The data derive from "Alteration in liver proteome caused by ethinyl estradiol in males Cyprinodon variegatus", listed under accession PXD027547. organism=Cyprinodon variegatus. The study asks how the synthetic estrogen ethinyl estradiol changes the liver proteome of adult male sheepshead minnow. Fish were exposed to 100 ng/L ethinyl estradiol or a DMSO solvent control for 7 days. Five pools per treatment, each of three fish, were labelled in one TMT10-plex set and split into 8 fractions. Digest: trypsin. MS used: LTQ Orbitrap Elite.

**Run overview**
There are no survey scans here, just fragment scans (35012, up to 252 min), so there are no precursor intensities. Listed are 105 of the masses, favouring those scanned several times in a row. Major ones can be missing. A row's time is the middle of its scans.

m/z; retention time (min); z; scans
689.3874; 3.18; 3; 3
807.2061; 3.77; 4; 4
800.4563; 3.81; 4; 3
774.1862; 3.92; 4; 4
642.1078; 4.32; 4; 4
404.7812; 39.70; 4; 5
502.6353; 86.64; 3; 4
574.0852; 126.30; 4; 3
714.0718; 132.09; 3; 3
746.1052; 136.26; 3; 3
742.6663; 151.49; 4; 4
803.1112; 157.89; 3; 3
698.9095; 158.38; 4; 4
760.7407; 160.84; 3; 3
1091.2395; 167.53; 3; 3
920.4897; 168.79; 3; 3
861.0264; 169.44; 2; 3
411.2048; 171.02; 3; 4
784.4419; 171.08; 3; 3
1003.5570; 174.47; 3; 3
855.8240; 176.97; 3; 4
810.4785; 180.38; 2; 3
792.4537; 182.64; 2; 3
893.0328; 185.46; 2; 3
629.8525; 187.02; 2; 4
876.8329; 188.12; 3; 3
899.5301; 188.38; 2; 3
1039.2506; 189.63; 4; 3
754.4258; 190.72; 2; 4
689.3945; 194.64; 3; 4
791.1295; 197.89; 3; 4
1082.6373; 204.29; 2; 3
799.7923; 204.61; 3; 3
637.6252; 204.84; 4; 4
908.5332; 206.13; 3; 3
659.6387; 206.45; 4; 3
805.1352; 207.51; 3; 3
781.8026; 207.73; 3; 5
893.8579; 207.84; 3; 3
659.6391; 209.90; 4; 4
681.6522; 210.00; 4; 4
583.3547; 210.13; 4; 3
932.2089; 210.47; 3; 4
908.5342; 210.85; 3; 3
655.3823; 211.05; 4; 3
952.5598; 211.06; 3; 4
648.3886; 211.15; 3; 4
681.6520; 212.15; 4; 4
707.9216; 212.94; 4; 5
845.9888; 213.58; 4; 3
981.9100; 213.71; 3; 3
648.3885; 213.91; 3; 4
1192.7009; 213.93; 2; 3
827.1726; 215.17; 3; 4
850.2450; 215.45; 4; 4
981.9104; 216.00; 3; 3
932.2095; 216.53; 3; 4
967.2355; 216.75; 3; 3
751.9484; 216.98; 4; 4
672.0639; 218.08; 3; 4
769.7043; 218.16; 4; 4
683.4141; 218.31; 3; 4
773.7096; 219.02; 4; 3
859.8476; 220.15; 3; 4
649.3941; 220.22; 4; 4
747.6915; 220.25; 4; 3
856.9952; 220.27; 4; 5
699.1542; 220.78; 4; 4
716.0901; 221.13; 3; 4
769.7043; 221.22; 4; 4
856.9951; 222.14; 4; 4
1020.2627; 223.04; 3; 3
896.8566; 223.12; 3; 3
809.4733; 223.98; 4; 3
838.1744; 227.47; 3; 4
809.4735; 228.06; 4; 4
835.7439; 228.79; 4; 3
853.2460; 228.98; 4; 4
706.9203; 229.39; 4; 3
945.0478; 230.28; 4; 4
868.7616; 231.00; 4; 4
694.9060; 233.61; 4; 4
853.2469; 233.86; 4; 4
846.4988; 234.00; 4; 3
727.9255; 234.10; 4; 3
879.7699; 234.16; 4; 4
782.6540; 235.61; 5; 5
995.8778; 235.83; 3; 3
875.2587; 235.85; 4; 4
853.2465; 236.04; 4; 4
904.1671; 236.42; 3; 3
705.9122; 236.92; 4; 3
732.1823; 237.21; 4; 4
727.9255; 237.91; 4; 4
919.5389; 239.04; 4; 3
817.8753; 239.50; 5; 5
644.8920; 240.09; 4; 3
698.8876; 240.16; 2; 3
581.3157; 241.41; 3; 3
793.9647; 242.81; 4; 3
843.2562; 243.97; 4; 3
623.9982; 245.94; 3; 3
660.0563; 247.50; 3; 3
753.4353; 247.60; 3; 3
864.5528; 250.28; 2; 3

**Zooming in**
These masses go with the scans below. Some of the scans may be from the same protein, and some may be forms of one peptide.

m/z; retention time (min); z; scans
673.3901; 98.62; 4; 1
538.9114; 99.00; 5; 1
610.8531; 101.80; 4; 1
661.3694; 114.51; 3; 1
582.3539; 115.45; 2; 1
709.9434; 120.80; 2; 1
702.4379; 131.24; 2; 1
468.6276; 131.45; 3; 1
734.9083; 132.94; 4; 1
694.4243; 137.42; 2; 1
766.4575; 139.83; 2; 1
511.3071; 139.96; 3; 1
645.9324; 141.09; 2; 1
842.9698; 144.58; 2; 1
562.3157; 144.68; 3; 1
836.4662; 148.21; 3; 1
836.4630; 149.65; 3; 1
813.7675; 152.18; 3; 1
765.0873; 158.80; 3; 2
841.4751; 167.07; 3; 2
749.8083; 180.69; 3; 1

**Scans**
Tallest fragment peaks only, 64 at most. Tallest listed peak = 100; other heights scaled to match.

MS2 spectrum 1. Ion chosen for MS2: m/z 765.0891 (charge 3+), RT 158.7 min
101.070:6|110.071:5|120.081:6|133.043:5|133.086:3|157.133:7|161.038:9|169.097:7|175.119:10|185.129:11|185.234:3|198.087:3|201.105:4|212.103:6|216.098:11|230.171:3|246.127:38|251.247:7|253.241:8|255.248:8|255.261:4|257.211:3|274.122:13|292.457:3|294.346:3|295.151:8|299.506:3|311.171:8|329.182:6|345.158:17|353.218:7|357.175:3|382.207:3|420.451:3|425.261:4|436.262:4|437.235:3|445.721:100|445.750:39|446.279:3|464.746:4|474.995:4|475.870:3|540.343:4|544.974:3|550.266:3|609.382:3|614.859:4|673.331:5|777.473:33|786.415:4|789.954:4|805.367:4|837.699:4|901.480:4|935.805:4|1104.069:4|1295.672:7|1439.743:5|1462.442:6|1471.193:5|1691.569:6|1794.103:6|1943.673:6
Peak assignments: y1 +R 175.12, y3 +IH 425.26, y5 +IA 609.38, y7 +PA 777.47, y11 1295.67, b2 +C(cam)I 274.12, b3 +A 345.16, b6 +LSQ 673.33, b7 +L 786.42, y2-NH3 295.15, a1 133.04, a2 246.13, int. LSQ-H2O 311.17, int. LSQ 329.18, int. PAIA 353.22, int. VEQ 357.18, imm Q 101.07, imm H 110.07, imm F 120.08
Top hit: C(cam)IALSQLLVEQNFPAIAIHR, 0.90

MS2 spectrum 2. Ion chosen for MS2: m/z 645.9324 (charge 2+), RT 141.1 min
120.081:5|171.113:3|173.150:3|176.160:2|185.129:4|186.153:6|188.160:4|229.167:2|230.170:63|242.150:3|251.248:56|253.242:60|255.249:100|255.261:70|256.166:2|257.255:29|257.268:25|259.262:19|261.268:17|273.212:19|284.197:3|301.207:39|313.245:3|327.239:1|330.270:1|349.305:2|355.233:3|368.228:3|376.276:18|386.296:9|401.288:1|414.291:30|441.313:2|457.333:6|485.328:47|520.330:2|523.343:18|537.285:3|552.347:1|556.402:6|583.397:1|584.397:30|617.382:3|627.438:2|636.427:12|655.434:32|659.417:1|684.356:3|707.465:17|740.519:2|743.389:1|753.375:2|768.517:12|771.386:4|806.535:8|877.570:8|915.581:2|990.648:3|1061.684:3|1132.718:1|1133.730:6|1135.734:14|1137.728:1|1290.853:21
Peak assignments: y1 +K(tmt) 376.28, y2 +F 523.34, y3 +L 636.43, y4 +A 707.47, y5 +V 806.54, y6 +A 877.57, y7 +L 990.65, b1 +(tmt)-A 301.21, b2 +L 414.29, b3 +A 485.33, b4 +V 584.40, b5 +A 655.43, b6 +L 768.52, b7 +F 915.58, a1 273.21, a2 386.30, a3 457.33, a4 556.40, a5 627.44, a6 740.52, parent 1290.85, int. AVA 242.15, int. LAV 284.20, int. LAVA 355.23, imm F 120.08, cleaved tag 230.17
Top hit: (tmt)-ALAVALFK(tmt), 0.99
Apparently also in the isolation window: (tmt)-GYSFSLTTFSPSGK(tmt) (3+), giving y3 520.33, b3 537.29, y4 617.38, b4 684.36, b5 771.39

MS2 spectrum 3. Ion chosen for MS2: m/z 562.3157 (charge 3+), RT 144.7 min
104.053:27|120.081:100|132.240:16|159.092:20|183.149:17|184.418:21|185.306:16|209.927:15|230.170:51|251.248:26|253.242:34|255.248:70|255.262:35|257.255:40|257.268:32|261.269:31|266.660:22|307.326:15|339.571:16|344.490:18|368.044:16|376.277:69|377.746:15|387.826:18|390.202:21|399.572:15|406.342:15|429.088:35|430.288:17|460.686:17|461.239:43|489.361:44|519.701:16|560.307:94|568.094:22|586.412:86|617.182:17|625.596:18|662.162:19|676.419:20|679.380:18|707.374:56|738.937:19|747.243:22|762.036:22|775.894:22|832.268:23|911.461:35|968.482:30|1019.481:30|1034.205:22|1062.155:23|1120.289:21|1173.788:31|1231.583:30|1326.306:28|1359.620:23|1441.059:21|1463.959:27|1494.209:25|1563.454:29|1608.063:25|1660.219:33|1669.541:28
Peak assignments: y1 +K(tmt) 376.28, y2 +I 489.36, y3 +P 586.41, b1 +(tmt)-C(cam) 390.20, b2 +A 461.24, b3 +V 560.31, b4 +F 707.37, b6 +FG 911.46, b7 +G 968.48, a4 679.38, imm M 104.05, imm F 120.08, cleaved tag 230.17
Top hit: (tmt)-C(cam)AVFFGGMPIK(tmt), 0.99

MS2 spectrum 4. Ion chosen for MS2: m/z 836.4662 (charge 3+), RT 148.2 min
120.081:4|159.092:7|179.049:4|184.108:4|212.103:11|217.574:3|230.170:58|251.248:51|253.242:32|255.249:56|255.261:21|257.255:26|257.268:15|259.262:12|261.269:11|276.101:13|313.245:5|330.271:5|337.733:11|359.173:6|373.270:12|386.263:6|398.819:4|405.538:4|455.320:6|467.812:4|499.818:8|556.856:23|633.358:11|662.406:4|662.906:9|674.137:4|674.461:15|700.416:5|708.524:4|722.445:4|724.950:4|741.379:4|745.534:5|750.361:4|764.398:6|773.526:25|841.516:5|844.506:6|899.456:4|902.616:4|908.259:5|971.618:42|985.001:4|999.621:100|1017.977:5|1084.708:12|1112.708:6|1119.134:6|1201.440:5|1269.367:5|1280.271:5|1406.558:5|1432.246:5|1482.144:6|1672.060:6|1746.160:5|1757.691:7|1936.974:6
Peak assignments: y1 +C(cam) 179.05, y2 +P 276.10, y3 +K(tmt) 633.36, y4 +M 764.40, b2 +(tmt)-SK(tmt) 674.46, b2 2+ 337.73, b3 +V 773.53, b5 +PE 999.62, b6 +L 1112.71, b6 2+ 556.86, b8 2+ +PN 662.41, a3 745.53, a6 1084.71, int. PNF 359.17, imm F 120.08, imm W 159.09, cleaved tag 230.17
Top hit: (tmt)-SK(tmt)VPELPNFSWMK(tmt)PC(cam), 0.99

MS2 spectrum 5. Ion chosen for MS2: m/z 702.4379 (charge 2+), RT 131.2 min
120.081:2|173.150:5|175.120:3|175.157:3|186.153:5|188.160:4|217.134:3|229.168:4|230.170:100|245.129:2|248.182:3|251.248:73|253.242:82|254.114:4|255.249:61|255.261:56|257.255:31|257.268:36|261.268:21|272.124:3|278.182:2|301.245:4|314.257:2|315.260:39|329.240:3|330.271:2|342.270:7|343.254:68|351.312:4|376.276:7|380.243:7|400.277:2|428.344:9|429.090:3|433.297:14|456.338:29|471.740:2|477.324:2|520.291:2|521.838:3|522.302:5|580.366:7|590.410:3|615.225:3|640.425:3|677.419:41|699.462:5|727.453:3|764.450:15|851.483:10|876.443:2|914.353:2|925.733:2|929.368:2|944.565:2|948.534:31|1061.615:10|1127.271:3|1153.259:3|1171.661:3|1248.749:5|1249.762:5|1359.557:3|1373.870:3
Peak assignments: y1 +K(tmt) 376.28, y2 +G 433.30, y3 +F 580.37, y4 +P 677.42, y5 +S 764.45, y6 +S 851.48, y7 +P 948.53, y8 +L 1061.62, b1 +(tmt)-L 343.25, b2 +L 456.34, b4 +PS 640.43, b5 +S 727.45, a1 315.26, a2 428.34, a5 699.46, int. PSS-H2O 254.11, int. PSS 272.12, imm F 120.08, cleaved tag 230.17
Top hit: (tmt)-LLPSSPFGK(tmt), 0.99

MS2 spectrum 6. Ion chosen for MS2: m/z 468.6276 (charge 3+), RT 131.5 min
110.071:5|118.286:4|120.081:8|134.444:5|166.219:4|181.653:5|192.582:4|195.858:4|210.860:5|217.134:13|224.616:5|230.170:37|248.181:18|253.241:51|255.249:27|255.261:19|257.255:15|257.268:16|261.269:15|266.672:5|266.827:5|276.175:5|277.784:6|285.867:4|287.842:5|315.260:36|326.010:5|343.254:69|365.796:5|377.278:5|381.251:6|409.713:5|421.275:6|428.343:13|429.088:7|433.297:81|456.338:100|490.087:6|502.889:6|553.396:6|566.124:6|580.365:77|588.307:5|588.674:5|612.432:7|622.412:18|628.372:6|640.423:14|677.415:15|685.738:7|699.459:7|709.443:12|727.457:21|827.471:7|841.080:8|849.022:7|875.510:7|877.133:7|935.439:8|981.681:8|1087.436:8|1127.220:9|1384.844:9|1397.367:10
The same neutral mass as scan 5, at another charge and at about the same time. Shared peaks include that scan's b1, b2, b4, b5, y2, y3 and y4.
Peak assignments: y2 +GK(tmt) 433.30, y3 +F 580.37, y4 +P 677.42, b1 +(tmt)-L 343.25, b2 +L 456.34, b3 +P 553.40, b4 +S 640.42, b5 +S 727.46, b4-H2O 622.41, b5-H2O 709.44, a1 315.26, a2 428.34, a4 612.43, a5 699.46, imm F 120.08, cleaved tag 230.17
Top hit: (tmt)-LLPSSPFGK(tmt), 0.99

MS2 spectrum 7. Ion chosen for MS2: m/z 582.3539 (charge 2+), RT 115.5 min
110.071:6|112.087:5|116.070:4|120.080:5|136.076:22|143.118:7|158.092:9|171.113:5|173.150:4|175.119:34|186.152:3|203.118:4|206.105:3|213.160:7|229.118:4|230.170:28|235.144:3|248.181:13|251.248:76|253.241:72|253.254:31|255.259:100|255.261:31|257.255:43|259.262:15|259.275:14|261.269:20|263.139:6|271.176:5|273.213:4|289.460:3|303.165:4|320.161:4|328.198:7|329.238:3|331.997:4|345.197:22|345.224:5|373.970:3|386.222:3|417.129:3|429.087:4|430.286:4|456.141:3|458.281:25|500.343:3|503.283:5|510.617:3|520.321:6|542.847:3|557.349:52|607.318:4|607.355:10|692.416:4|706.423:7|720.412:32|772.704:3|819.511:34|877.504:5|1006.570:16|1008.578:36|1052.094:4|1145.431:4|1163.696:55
Peak assignments: y1 +R 175.12, y3 +GL 345.22, y5 +YV 607.36, y6 +V 706.42, y7 +L 819.51, b1 +(tmt)-D 345.20, b2 +L 458.28, b3 +V 557.35, b4 +Y 720.41, y1-NH3 158.09, y2-NH3 271.18, y3-NH3 328.20, a2 430.29, a4 692.42, parent 1163.70, int. YVG 320.16, imm R-NH3 112.09, imm Y 136.08, cleaved tag 230.17
Top hit: (tmt)-DLVYVGLR, 0.99

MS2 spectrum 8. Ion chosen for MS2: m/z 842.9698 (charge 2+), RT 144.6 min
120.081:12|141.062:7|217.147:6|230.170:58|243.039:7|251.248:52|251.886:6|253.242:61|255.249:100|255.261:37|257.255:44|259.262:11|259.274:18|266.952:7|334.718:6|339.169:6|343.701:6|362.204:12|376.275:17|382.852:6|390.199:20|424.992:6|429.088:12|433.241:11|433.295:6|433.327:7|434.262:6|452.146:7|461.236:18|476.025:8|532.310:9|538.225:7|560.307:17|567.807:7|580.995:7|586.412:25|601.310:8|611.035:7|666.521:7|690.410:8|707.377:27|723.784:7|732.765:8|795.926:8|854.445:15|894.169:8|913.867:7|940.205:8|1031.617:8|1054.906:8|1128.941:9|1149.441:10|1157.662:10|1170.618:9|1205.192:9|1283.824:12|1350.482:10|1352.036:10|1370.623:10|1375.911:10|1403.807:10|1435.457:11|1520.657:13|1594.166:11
Same neutral mass as scan 3, at another charge and at about the same time. Recurring here: scan 3's b1, b2, b3, b4, y1 and y3.
Peak assignments: y1 +K(tmt) 376.28, y3 +PI 586.41, b1 +(tmt)-C(cam) 390.20, b2 +A 461.24, b3 +V 560.31, b4 +F 707.38, b5 +F 854.45, a1 362.20, a2 433.24, a3 532.31, imm F 120.08, cleaved tag 230.17
Top hit: (tmt)-C(cam)AVFFGGMPIK(tmt), 0.99

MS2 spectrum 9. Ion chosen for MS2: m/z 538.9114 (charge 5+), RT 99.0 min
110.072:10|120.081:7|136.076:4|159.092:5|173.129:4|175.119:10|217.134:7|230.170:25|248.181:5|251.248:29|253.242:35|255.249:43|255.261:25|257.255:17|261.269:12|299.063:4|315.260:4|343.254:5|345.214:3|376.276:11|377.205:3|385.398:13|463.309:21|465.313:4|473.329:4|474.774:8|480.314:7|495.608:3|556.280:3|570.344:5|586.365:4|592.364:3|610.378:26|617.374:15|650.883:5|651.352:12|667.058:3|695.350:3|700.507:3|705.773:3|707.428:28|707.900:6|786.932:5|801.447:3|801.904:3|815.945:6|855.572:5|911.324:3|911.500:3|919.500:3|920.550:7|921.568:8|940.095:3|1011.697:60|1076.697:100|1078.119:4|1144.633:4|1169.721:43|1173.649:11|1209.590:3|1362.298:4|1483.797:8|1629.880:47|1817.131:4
Peak assignments: y1 +K(tmt) 376.28, y2 +S 463.31, y3 +F 610.38, y4 +P 707.43, b1 +(tmt)-L 343.25, b2 +H 480.31, b3 +H 617.37, b6 2+ +PPH 474.77, b8 +PQ 1173.65, b9 2+ +Q 651.35, b10 2+ +L 707.90, b12 2+ +SA 786.93, b13 +G 1629.88, y3-H2O 592.36, y4-H2O 2+ 345.21, b11-H2O 1483.80, a1 315.26, imm H 110.07, imm F 120.08, cleaved tag 230.17
Top hit: (tmt)-LHHPPHPQQLSAGIIGAPFSK(tmt), 0.99

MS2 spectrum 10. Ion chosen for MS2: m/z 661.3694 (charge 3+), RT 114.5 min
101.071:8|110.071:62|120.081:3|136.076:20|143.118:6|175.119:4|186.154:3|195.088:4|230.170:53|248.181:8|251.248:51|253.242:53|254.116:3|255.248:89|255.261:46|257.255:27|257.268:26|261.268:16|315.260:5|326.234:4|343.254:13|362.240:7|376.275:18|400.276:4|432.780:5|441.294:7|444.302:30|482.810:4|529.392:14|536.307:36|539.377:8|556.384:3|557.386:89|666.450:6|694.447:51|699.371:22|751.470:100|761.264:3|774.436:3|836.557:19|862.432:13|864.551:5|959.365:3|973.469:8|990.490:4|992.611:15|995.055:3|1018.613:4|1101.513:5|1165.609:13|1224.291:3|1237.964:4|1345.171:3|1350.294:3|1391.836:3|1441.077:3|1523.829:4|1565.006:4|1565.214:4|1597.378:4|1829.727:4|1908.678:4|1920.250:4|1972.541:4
Peak assignments: y1 +K(tmt) 376.28, y2 +C(cam) 536.31, y3 +Y 699.37, y4 +Y 862.43, y5 +Q 990.49, b1 +(tmt)-L 343.25, b2 +T 444.30, b3 +L 557.39, b4 +H 694.45, b5 +G 751.47, b6 +L 864.55, b6 2+ 432.78, b7 +Q 992.61, y5-NH3 973.47, b3-H2O 539.38, a1 315.26, a3 529.39, a4 666.45, a6 836.56, int. HG 195.09, imm Q 101.07, imm H 110.07, imm Y 136.08, cleaved tag 230.17
Top hit: (tmt)-LTLHGLQQYYC(cam)K(tmt), 0.99

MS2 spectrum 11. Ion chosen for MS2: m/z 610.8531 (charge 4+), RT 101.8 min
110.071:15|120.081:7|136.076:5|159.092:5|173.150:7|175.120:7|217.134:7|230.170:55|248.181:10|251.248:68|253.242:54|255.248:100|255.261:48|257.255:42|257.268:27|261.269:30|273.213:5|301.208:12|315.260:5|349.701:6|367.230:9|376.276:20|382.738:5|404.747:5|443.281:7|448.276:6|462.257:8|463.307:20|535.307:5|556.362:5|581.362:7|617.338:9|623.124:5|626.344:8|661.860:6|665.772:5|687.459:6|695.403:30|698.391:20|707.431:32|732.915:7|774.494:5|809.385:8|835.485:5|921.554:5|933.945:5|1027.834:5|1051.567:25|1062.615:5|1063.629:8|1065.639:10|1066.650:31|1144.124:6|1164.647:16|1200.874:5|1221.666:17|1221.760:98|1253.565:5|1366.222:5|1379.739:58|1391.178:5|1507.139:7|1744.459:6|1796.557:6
Against scan 9, this peptide measures about 250.14 Da lighter. The peaks in common include that scan's y1, y2 and y4. Shifted by that mass, divided by the ion's charge: that scan's b3 to 367.23 (b1 here), b6 2+ to 349.70 (b4 2+ here), b12 2+ to 661.86 (b10 2+ here), b13 to 1379.74 (b11 here).
Peak assignments: y1 +K(tmt) 376.28, y2 +S 463.31, y4 +PF 707.43, y6 +GA 835.49, b1 +(tmt)-H 367.23, b4 +PPH 698.39, b4 2+ 349.70, b6 2+ +PQ 462.26, b7 +Q 1051.57, b8 +L 1164.65, b9 2+ +S 626.34, b10 2+ +A 661.86, b11 +G 1379.74, b9-H2O 2+ 617.34, imm H 110.07, imm F 120.08, cleaved tag 230.17
Top hit: (tmt)-HPPHPQQLSAGIIGAPFSK(tmt), 0.99

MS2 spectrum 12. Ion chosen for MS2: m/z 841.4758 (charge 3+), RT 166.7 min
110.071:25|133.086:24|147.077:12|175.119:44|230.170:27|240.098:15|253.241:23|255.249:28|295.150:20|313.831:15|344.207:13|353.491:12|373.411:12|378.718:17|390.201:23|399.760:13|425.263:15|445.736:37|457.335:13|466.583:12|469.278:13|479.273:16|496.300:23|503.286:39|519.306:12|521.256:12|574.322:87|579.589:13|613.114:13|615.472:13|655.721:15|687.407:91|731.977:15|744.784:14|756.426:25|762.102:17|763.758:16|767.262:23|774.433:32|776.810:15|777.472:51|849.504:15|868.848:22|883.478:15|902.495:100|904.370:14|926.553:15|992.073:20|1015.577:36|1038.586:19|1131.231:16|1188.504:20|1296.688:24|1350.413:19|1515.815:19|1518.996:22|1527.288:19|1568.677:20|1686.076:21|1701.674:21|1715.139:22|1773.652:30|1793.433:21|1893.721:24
Compared with scan 1, the neutral mass is about 229.16 Da heavier. Recurring here: that scan's y1, y3 and y7. Shifted by that mass: that scan's b2 to 503.29, b3 to 574.32, b6 to 902.50, b7 to 1015.58.
Peak assignments: y1 +R 175.12, y3 +IH 425.26, y4 +A 496.30, y7 +PAI 777.47, y9 +NF 1038.59, b1 +(tmt)-C(cam) 390.20, b2 +I 503.29, b3 +A 574.32, b4 +L 687.41, b5 +S 774.43, b6 +Q 902.50, b7 +L 1015.58, y2-NH3 295.15, y4-NH3 479.27, b5-H2O 756.43, imm H 110.07, cleaved tag 230.17
Top hit: (tmt)-C(cam)IALSQLLVEQNFPAIAIHR, 0.99

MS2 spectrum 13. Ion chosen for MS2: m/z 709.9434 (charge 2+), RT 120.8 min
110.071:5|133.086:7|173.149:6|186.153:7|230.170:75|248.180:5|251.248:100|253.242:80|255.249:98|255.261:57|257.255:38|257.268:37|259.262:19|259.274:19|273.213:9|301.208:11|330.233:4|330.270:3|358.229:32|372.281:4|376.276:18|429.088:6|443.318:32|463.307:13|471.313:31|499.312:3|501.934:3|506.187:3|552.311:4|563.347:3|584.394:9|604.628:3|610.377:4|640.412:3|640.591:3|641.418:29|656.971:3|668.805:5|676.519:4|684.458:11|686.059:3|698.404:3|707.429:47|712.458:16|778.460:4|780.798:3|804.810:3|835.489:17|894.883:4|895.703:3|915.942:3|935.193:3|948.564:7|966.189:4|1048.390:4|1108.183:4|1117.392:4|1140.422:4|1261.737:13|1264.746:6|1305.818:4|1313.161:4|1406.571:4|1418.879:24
Compared with scan 11, the neutral mass is about 1021.51 Da lighter. The peaks in common include that scan's y1, y2, y4 and y6. Moved by the same mass: scan 11's b11 to 358.23 (b2 here).
Peak assignments: y1 +K(tmt) 376.28, y2 +S 463.31, y3 +F 610.38, y4 +P 707.43, y5 +A 778.46, y6 +G 835.49, y7 +I 948.56, b1 +(tmt)-A 301.21, b2 +G 358.23, b3 +I 471.31, b4 +I 584.39, b5 +G 641.42, b6 +A 712.46, a1 273.21, a2 330.23, a3 443.32, a6 684.46, parent 1418.88, cleaved tag 230.17
Top hit: (tmt)-AGIIGAPFSK(tmt), 0.99

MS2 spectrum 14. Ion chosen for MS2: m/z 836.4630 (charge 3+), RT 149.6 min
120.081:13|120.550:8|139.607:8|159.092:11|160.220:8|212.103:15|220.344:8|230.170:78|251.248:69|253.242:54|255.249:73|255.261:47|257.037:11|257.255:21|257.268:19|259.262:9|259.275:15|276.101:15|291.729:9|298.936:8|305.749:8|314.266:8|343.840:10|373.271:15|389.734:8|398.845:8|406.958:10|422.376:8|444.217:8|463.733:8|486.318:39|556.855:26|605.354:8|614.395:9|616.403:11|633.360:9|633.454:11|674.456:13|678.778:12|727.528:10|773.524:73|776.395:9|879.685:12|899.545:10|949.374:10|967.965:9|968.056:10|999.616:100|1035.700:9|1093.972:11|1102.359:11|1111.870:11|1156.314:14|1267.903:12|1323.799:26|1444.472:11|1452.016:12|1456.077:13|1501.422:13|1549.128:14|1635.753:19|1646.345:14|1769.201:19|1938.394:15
The same precursor as scan 4. Shared peaks include that scan's b2, b3, b5, b6 2+, y2 and y3.
Peak assignments: y2 +PC(cam) 276.10, y3 +K(tmt) 633.36, b2 +(tmt)-SK(tmt) 674.46, b3 +V 773.52, b5 +PE 999.62, b6 2+ +L 556.86, b8 +PN 1323.80, imm F 120.08, imm W 159.09, cleaved tag 230.17
Top hit: (tmt)-SK(tmt)VPELPNFSWMK(tmt)PC(cam), 0.99

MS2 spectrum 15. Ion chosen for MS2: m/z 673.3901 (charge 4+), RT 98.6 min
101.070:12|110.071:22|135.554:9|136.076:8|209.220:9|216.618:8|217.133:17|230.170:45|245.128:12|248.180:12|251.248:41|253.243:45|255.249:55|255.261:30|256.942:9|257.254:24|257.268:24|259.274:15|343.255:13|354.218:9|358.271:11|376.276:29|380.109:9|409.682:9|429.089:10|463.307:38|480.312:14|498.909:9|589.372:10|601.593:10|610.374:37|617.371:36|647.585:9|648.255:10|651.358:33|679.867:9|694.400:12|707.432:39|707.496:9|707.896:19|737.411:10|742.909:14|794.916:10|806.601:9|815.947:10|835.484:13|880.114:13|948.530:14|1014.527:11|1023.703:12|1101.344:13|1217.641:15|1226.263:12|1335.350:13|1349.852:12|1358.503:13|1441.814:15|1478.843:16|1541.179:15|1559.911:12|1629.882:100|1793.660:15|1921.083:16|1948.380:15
Same neutral mass as scan 9, at another charge and at about the same time. Shared peaks include scan 9's b3, b9 2+, b10 2+, b13, y1, y2, y3 and y4.
Peak assignments: y1 +K(tmt) 376.28, y2 +S 463.31, y3 +F 610.37, y4 +P 707.43, y4 2+ 354.22, y6 +GA 835.48, b1 +(tmt)-L 343.26, b2 +H 480.31, b3 +H 617.37, b6 +PPH 948.53, b9 2+ +PQQ 651.36, b10 2+ +L 707.90, b13 +SAG 1629.88, b18 3+ 694.40, b11-NH3 2+ 742.91, a3 589.37, imm Q 101.07, imm H 110.07, cleaved tag 230.17
Top hit: (tmt)-LHHPPHPQQLSAGIIGAPFSK(tmt), 0.99

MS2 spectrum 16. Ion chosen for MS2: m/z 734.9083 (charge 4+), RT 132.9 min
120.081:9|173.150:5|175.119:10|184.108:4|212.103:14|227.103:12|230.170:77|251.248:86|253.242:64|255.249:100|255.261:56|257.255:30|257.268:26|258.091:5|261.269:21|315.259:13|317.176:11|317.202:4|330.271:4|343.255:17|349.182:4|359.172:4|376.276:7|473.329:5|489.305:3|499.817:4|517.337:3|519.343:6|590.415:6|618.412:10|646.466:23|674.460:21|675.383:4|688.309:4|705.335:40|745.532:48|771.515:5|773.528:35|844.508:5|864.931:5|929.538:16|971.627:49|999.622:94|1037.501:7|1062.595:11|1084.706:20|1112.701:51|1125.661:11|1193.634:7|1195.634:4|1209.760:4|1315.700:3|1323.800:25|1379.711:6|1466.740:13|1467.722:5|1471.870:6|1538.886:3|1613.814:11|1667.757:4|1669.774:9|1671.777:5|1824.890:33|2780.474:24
Compared with scan 4, this peptide measures about 429.23 Da heavier. The peaks in common include that scan's b2, b3, b5 and b6. Shifted by that mass: scan 4's y2 to 705.34 (y6 here), y3 to 1062.60 (y7 here), y4 to 1193.63 (y8 here).
Peak assignments: y1 +R 175.12, y3 +SS 349.18, y6 +PC(cam)V 705.34, y7 +K(tmt) 1062.60, y8 +M 1193.63, y9 +W 1379.71, y10 +S 1466.74, y11 +F 1613.81, b1 +(tmt)-S 317.20, b2 +K(tmt) 674.46, b3 +V 773.53, b5 +PE 999.62, b6 +L 1112.70, b7 +P 1209.76, b8 +N 1323.80, y6-NH3 688.31, a2 646.47, a3 745.53, a5 971.63, a6 1084.71, int. PNF 359.17, int. WMK(tmt) 675.38, imm F 120.08, cleaved tag 230.17
Top hit: (tmt)-SK(tmt)VPELPNFSWMK(tmt)PC(cam)VSSR, 0.99

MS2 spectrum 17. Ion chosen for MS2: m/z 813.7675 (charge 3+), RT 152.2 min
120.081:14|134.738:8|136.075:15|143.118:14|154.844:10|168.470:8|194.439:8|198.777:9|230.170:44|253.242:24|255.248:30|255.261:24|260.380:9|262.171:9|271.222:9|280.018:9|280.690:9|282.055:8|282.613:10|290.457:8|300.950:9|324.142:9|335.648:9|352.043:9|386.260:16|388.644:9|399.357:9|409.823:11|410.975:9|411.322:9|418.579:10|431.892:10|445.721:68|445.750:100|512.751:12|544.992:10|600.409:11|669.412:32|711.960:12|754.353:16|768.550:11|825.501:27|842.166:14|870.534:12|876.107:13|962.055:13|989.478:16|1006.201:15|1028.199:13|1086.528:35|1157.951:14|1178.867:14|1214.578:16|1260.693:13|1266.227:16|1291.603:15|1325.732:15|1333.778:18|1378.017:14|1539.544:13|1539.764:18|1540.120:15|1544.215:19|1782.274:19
Peak assignments: y7 989.48, y8 +P 1086.53, y9 +Q 1214.58, b2 +(tmt)-VG 386.26, b5 +PVS 669.41, b7 +VG 825.50, imm F 120.08, imm Y 136.08, cleaved tag 230.17
Top hit: (tmt)-VGPVSVGIDATQPTFQFYQR, 0.90

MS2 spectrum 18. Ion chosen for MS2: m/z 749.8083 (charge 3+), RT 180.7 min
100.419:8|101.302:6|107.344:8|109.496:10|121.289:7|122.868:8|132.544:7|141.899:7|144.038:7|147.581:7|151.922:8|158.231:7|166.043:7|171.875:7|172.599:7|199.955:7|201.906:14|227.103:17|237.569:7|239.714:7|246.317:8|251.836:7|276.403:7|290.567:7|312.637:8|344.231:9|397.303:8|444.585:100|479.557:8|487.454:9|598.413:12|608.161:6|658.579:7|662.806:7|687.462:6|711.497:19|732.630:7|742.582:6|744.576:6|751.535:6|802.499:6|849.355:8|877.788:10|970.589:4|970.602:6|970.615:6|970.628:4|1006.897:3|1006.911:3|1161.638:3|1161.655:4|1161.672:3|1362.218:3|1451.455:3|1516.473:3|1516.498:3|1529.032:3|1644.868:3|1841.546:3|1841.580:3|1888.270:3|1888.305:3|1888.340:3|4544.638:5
Peak assignments: y4 687.46, y4 2+ 344.23, y7 +PSV 970.62, b4 598.41, b5 +L 711.50
Top hit: (tmt)-LAALLPEAVVAPSVPTLK(tmt), 0.55; another sequence or form, 0.45

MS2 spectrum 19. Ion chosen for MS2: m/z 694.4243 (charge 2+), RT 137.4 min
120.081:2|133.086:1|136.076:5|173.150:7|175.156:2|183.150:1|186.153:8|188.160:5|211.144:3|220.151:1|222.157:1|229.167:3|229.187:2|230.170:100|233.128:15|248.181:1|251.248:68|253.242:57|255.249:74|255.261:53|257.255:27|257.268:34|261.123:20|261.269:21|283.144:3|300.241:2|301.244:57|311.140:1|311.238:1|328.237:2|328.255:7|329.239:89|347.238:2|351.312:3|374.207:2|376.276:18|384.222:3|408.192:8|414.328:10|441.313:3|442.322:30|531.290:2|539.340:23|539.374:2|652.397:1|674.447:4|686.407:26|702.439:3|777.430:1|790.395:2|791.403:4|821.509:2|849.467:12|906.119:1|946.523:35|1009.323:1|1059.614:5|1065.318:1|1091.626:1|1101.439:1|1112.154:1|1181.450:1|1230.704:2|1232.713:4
Peak assignments: y1 +K(tmt) 376.28, y2 +Y 539.34, y3 +F 686.41, y4 +Y 849.47, y5 +P 946.52, y6 +I 1059.61, b1 +(tmt)-V 329.24, b2 +I 442.32, b3 +P 539.37, b4 +Y 702.44, a1 301.24, a2 414.33, a4 674.45, int. IPY 374.21, int. PYF 408.19, imm F 120.08, imm Y 136.08, cleaved tag 230.17
Top hit: (tmt)-VIPYFYK(tmt), 0.99

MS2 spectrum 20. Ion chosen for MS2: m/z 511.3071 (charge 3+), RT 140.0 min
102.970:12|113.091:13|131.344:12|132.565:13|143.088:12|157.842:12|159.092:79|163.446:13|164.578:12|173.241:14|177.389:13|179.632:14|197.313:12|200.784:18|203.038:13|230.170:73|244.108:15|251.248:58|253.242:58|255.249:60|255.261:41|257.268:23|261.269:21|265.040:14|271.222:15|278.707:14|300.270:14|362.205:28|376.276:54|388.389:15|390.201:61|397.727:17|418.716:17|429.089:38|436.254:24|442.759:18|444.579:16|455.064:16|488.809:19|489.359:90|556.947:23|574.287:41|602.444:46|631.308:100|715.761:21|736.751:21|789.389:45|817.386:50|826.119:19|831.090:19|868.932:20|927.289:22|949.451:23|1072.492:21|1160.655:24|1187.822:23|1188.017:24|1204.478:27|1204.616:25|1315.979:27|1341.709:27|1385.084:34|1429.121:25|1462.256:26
Peak assignments: y1 +K(tmt) 376.28, y2 +L 489.36, y3 +L 602.44, b1 +(tmt)-C(cam) 390.20, b3 +PS 574.29, b4 +G 631.31, b5 +W 817.39, a1 362.21, a5 789.39, imm W 159.09, cleaved tag 230.17
Top hit: (tmt)-C(cam)PSGWILLK(tmt), 0.99

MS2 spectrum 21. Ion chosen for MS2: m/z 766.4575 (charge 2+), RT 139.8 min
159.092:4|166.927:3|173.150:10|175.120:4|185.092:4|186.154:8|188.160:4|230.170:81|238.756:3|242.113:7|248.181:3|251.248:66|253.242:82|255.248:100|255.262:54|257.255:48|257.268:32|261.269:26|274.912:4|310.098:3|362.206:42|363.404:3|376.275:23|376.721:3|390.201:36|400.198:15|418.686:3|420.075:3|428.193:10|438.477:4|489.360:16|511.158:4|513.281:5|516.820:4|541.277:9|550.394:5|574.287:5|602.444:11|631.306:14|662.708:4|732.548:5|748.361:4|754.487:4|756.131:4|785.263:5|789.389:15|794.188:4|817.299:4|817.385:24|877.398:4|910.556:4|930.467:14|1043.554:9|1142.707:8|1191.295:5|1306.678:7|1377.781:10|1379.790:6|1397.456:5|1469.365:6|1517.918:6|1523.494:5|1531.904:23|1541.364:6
Same neutral mass as scan 20, in a different charge state and at about the same time. Shared peaks include scan 20's b1, b3, b4, b5, y1, y2 and y3.
Peak assignments: y1 +K(tmt) 376.28, y2 +L 489.36, y3 +L 602.44, y8 1142.71, b1 +(tmt)-C(cam) 390.20, b3 +PS 574.29, b4 +G 631.31, b5 +W 817.39, b6 +I 930.47, b7 +L 1043.55, a1 362.21, a5 789.39, parent 1531.90, int. PSG 242.11, int. PSGW 428.19, int. PSGWI 541.28, imm W 159.09, cleaved tag 230.17
Top hit: (tmt)-C(cam)PSGWILLK(tmt), 0.99

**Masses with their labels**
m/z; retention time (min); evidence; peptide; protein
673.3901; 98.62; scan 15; (tmt)-LHHPPHPQQLSAGIIGAPFSK(tmt); Arginase (A0A3Q2DDG9)
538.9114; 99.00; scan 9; (tmt)-LHHPPHPQQLSAGIIGAPFSK(tmt); Arginase (A0A3Q2DDG9)
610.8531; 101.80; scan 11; (tmt)-HPPHPQQLSAGIIGAPFSK(tmt); Arginase (A0A3Q2DDG9)
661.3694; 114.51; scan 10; (tmt)-LTLHGLQQYYC(cam)K(tmt); DDX39A
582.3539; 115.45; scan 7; (tmt)-DLVYVGLR; Arginase (A0A3Q2DDG9)
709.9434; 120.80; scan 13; (tmt)-AGIIGAPFSK(tmt); Arginase (A0A3Q2DDG9)
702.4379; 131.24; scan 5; (tmt)-LLPSSPFGK(tmt); Glutathione S-transferase omega (A0A3Q2DAH8)
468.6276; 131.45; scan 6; (tmt)-LLPSSPFGK(tmt); Glutathione S-transferase omega (A0A3Q2DAH8)
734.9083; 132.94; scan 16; (tmt)-SK(tmt)VPELPNFSWMK(tmt)PC(cam)VSSR; Arginase (A0A3Q2DDG9)
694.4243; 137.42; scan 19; (tmt)-VIPYFYK(tmt); Glutathione S-transferase omega (A0A3Q2DAH8)
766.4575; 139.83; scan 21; (tmt)-C(cam)PSGWILLK(tmt); CD209 antigen-like protein C (A0A3Q2DIJ8)
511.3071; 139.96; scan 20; (tmt)-C(cam)PSGWILLK(tmt); CD209 antigen-like protein C (A0A3Q2DIJ8)
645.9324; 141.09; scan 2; (tmt)-ALAVALFK(tmt); Cathepsin K (A0A3Q2DBK8)
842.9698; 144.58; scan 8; (tmt)-C(cam)AVFFGGMPIK(tmt); DDX39A
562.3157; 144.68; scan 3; (tmt)-C(cam)AVFFGGMPIK(tmt); DDX39A
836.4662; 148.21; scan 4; (tmt)-SK(tmt)VPELPNFSWMK(tmt)PC(cam); Arginase (A0A3Q2DDG9)
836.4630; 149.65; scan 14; (tmt)-SK(tmt)VPELPNFSWMK(tmt)PC(cam); Arginase (A0A3Q2DDG9)
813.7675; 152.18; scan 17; (tmt)-VGPVSVGIDATQPTFQFYQR; Cathepsin K (A0A3Q2DBK8)
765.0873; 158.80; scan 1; C(cam)IALSQLLVEQNFPAIAIHR; DDX39A
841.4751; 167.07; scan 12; (tmt)-C(cam)IALSQLLVEQNFPAIAIHR; DDX39A
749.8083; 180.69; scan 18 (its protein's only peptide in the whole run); (tmt)-LAALLPEAVVAPSVPTLK(tmt) (uncertain); Cleavage stimulation factor subunit 3 (A0A3Q2EEV3), if the peptide is right (rests on one peptide)

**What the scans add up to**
- Scans 1, 3, 8, 10 and 12: 3 peptides of RNA helicase (DDX39A, A0A3Q2CL12). These scans cover residues 143-153, 255-266 and 298-317 of its 426 residues.
- Scans 2 and 17: 2 peptides of Cathepsin K (A0A3Q2DBK8). These scans cover residues 238-265 of its 334 residues.
- Scans 4, 7, 9, 11, 13, 14, 15 and 16: 6 peptides of Arginase (A0A3Q2DDG9). These scans cover residues 30-50 and 187-213 of its 354 residues.
- Scans 5, 6 and 19: 2 peptides of Glutathione S-transferase omega (A0A3Q2DAH8). These scans cover residues 100-108 and 121-127 of its 239 residues.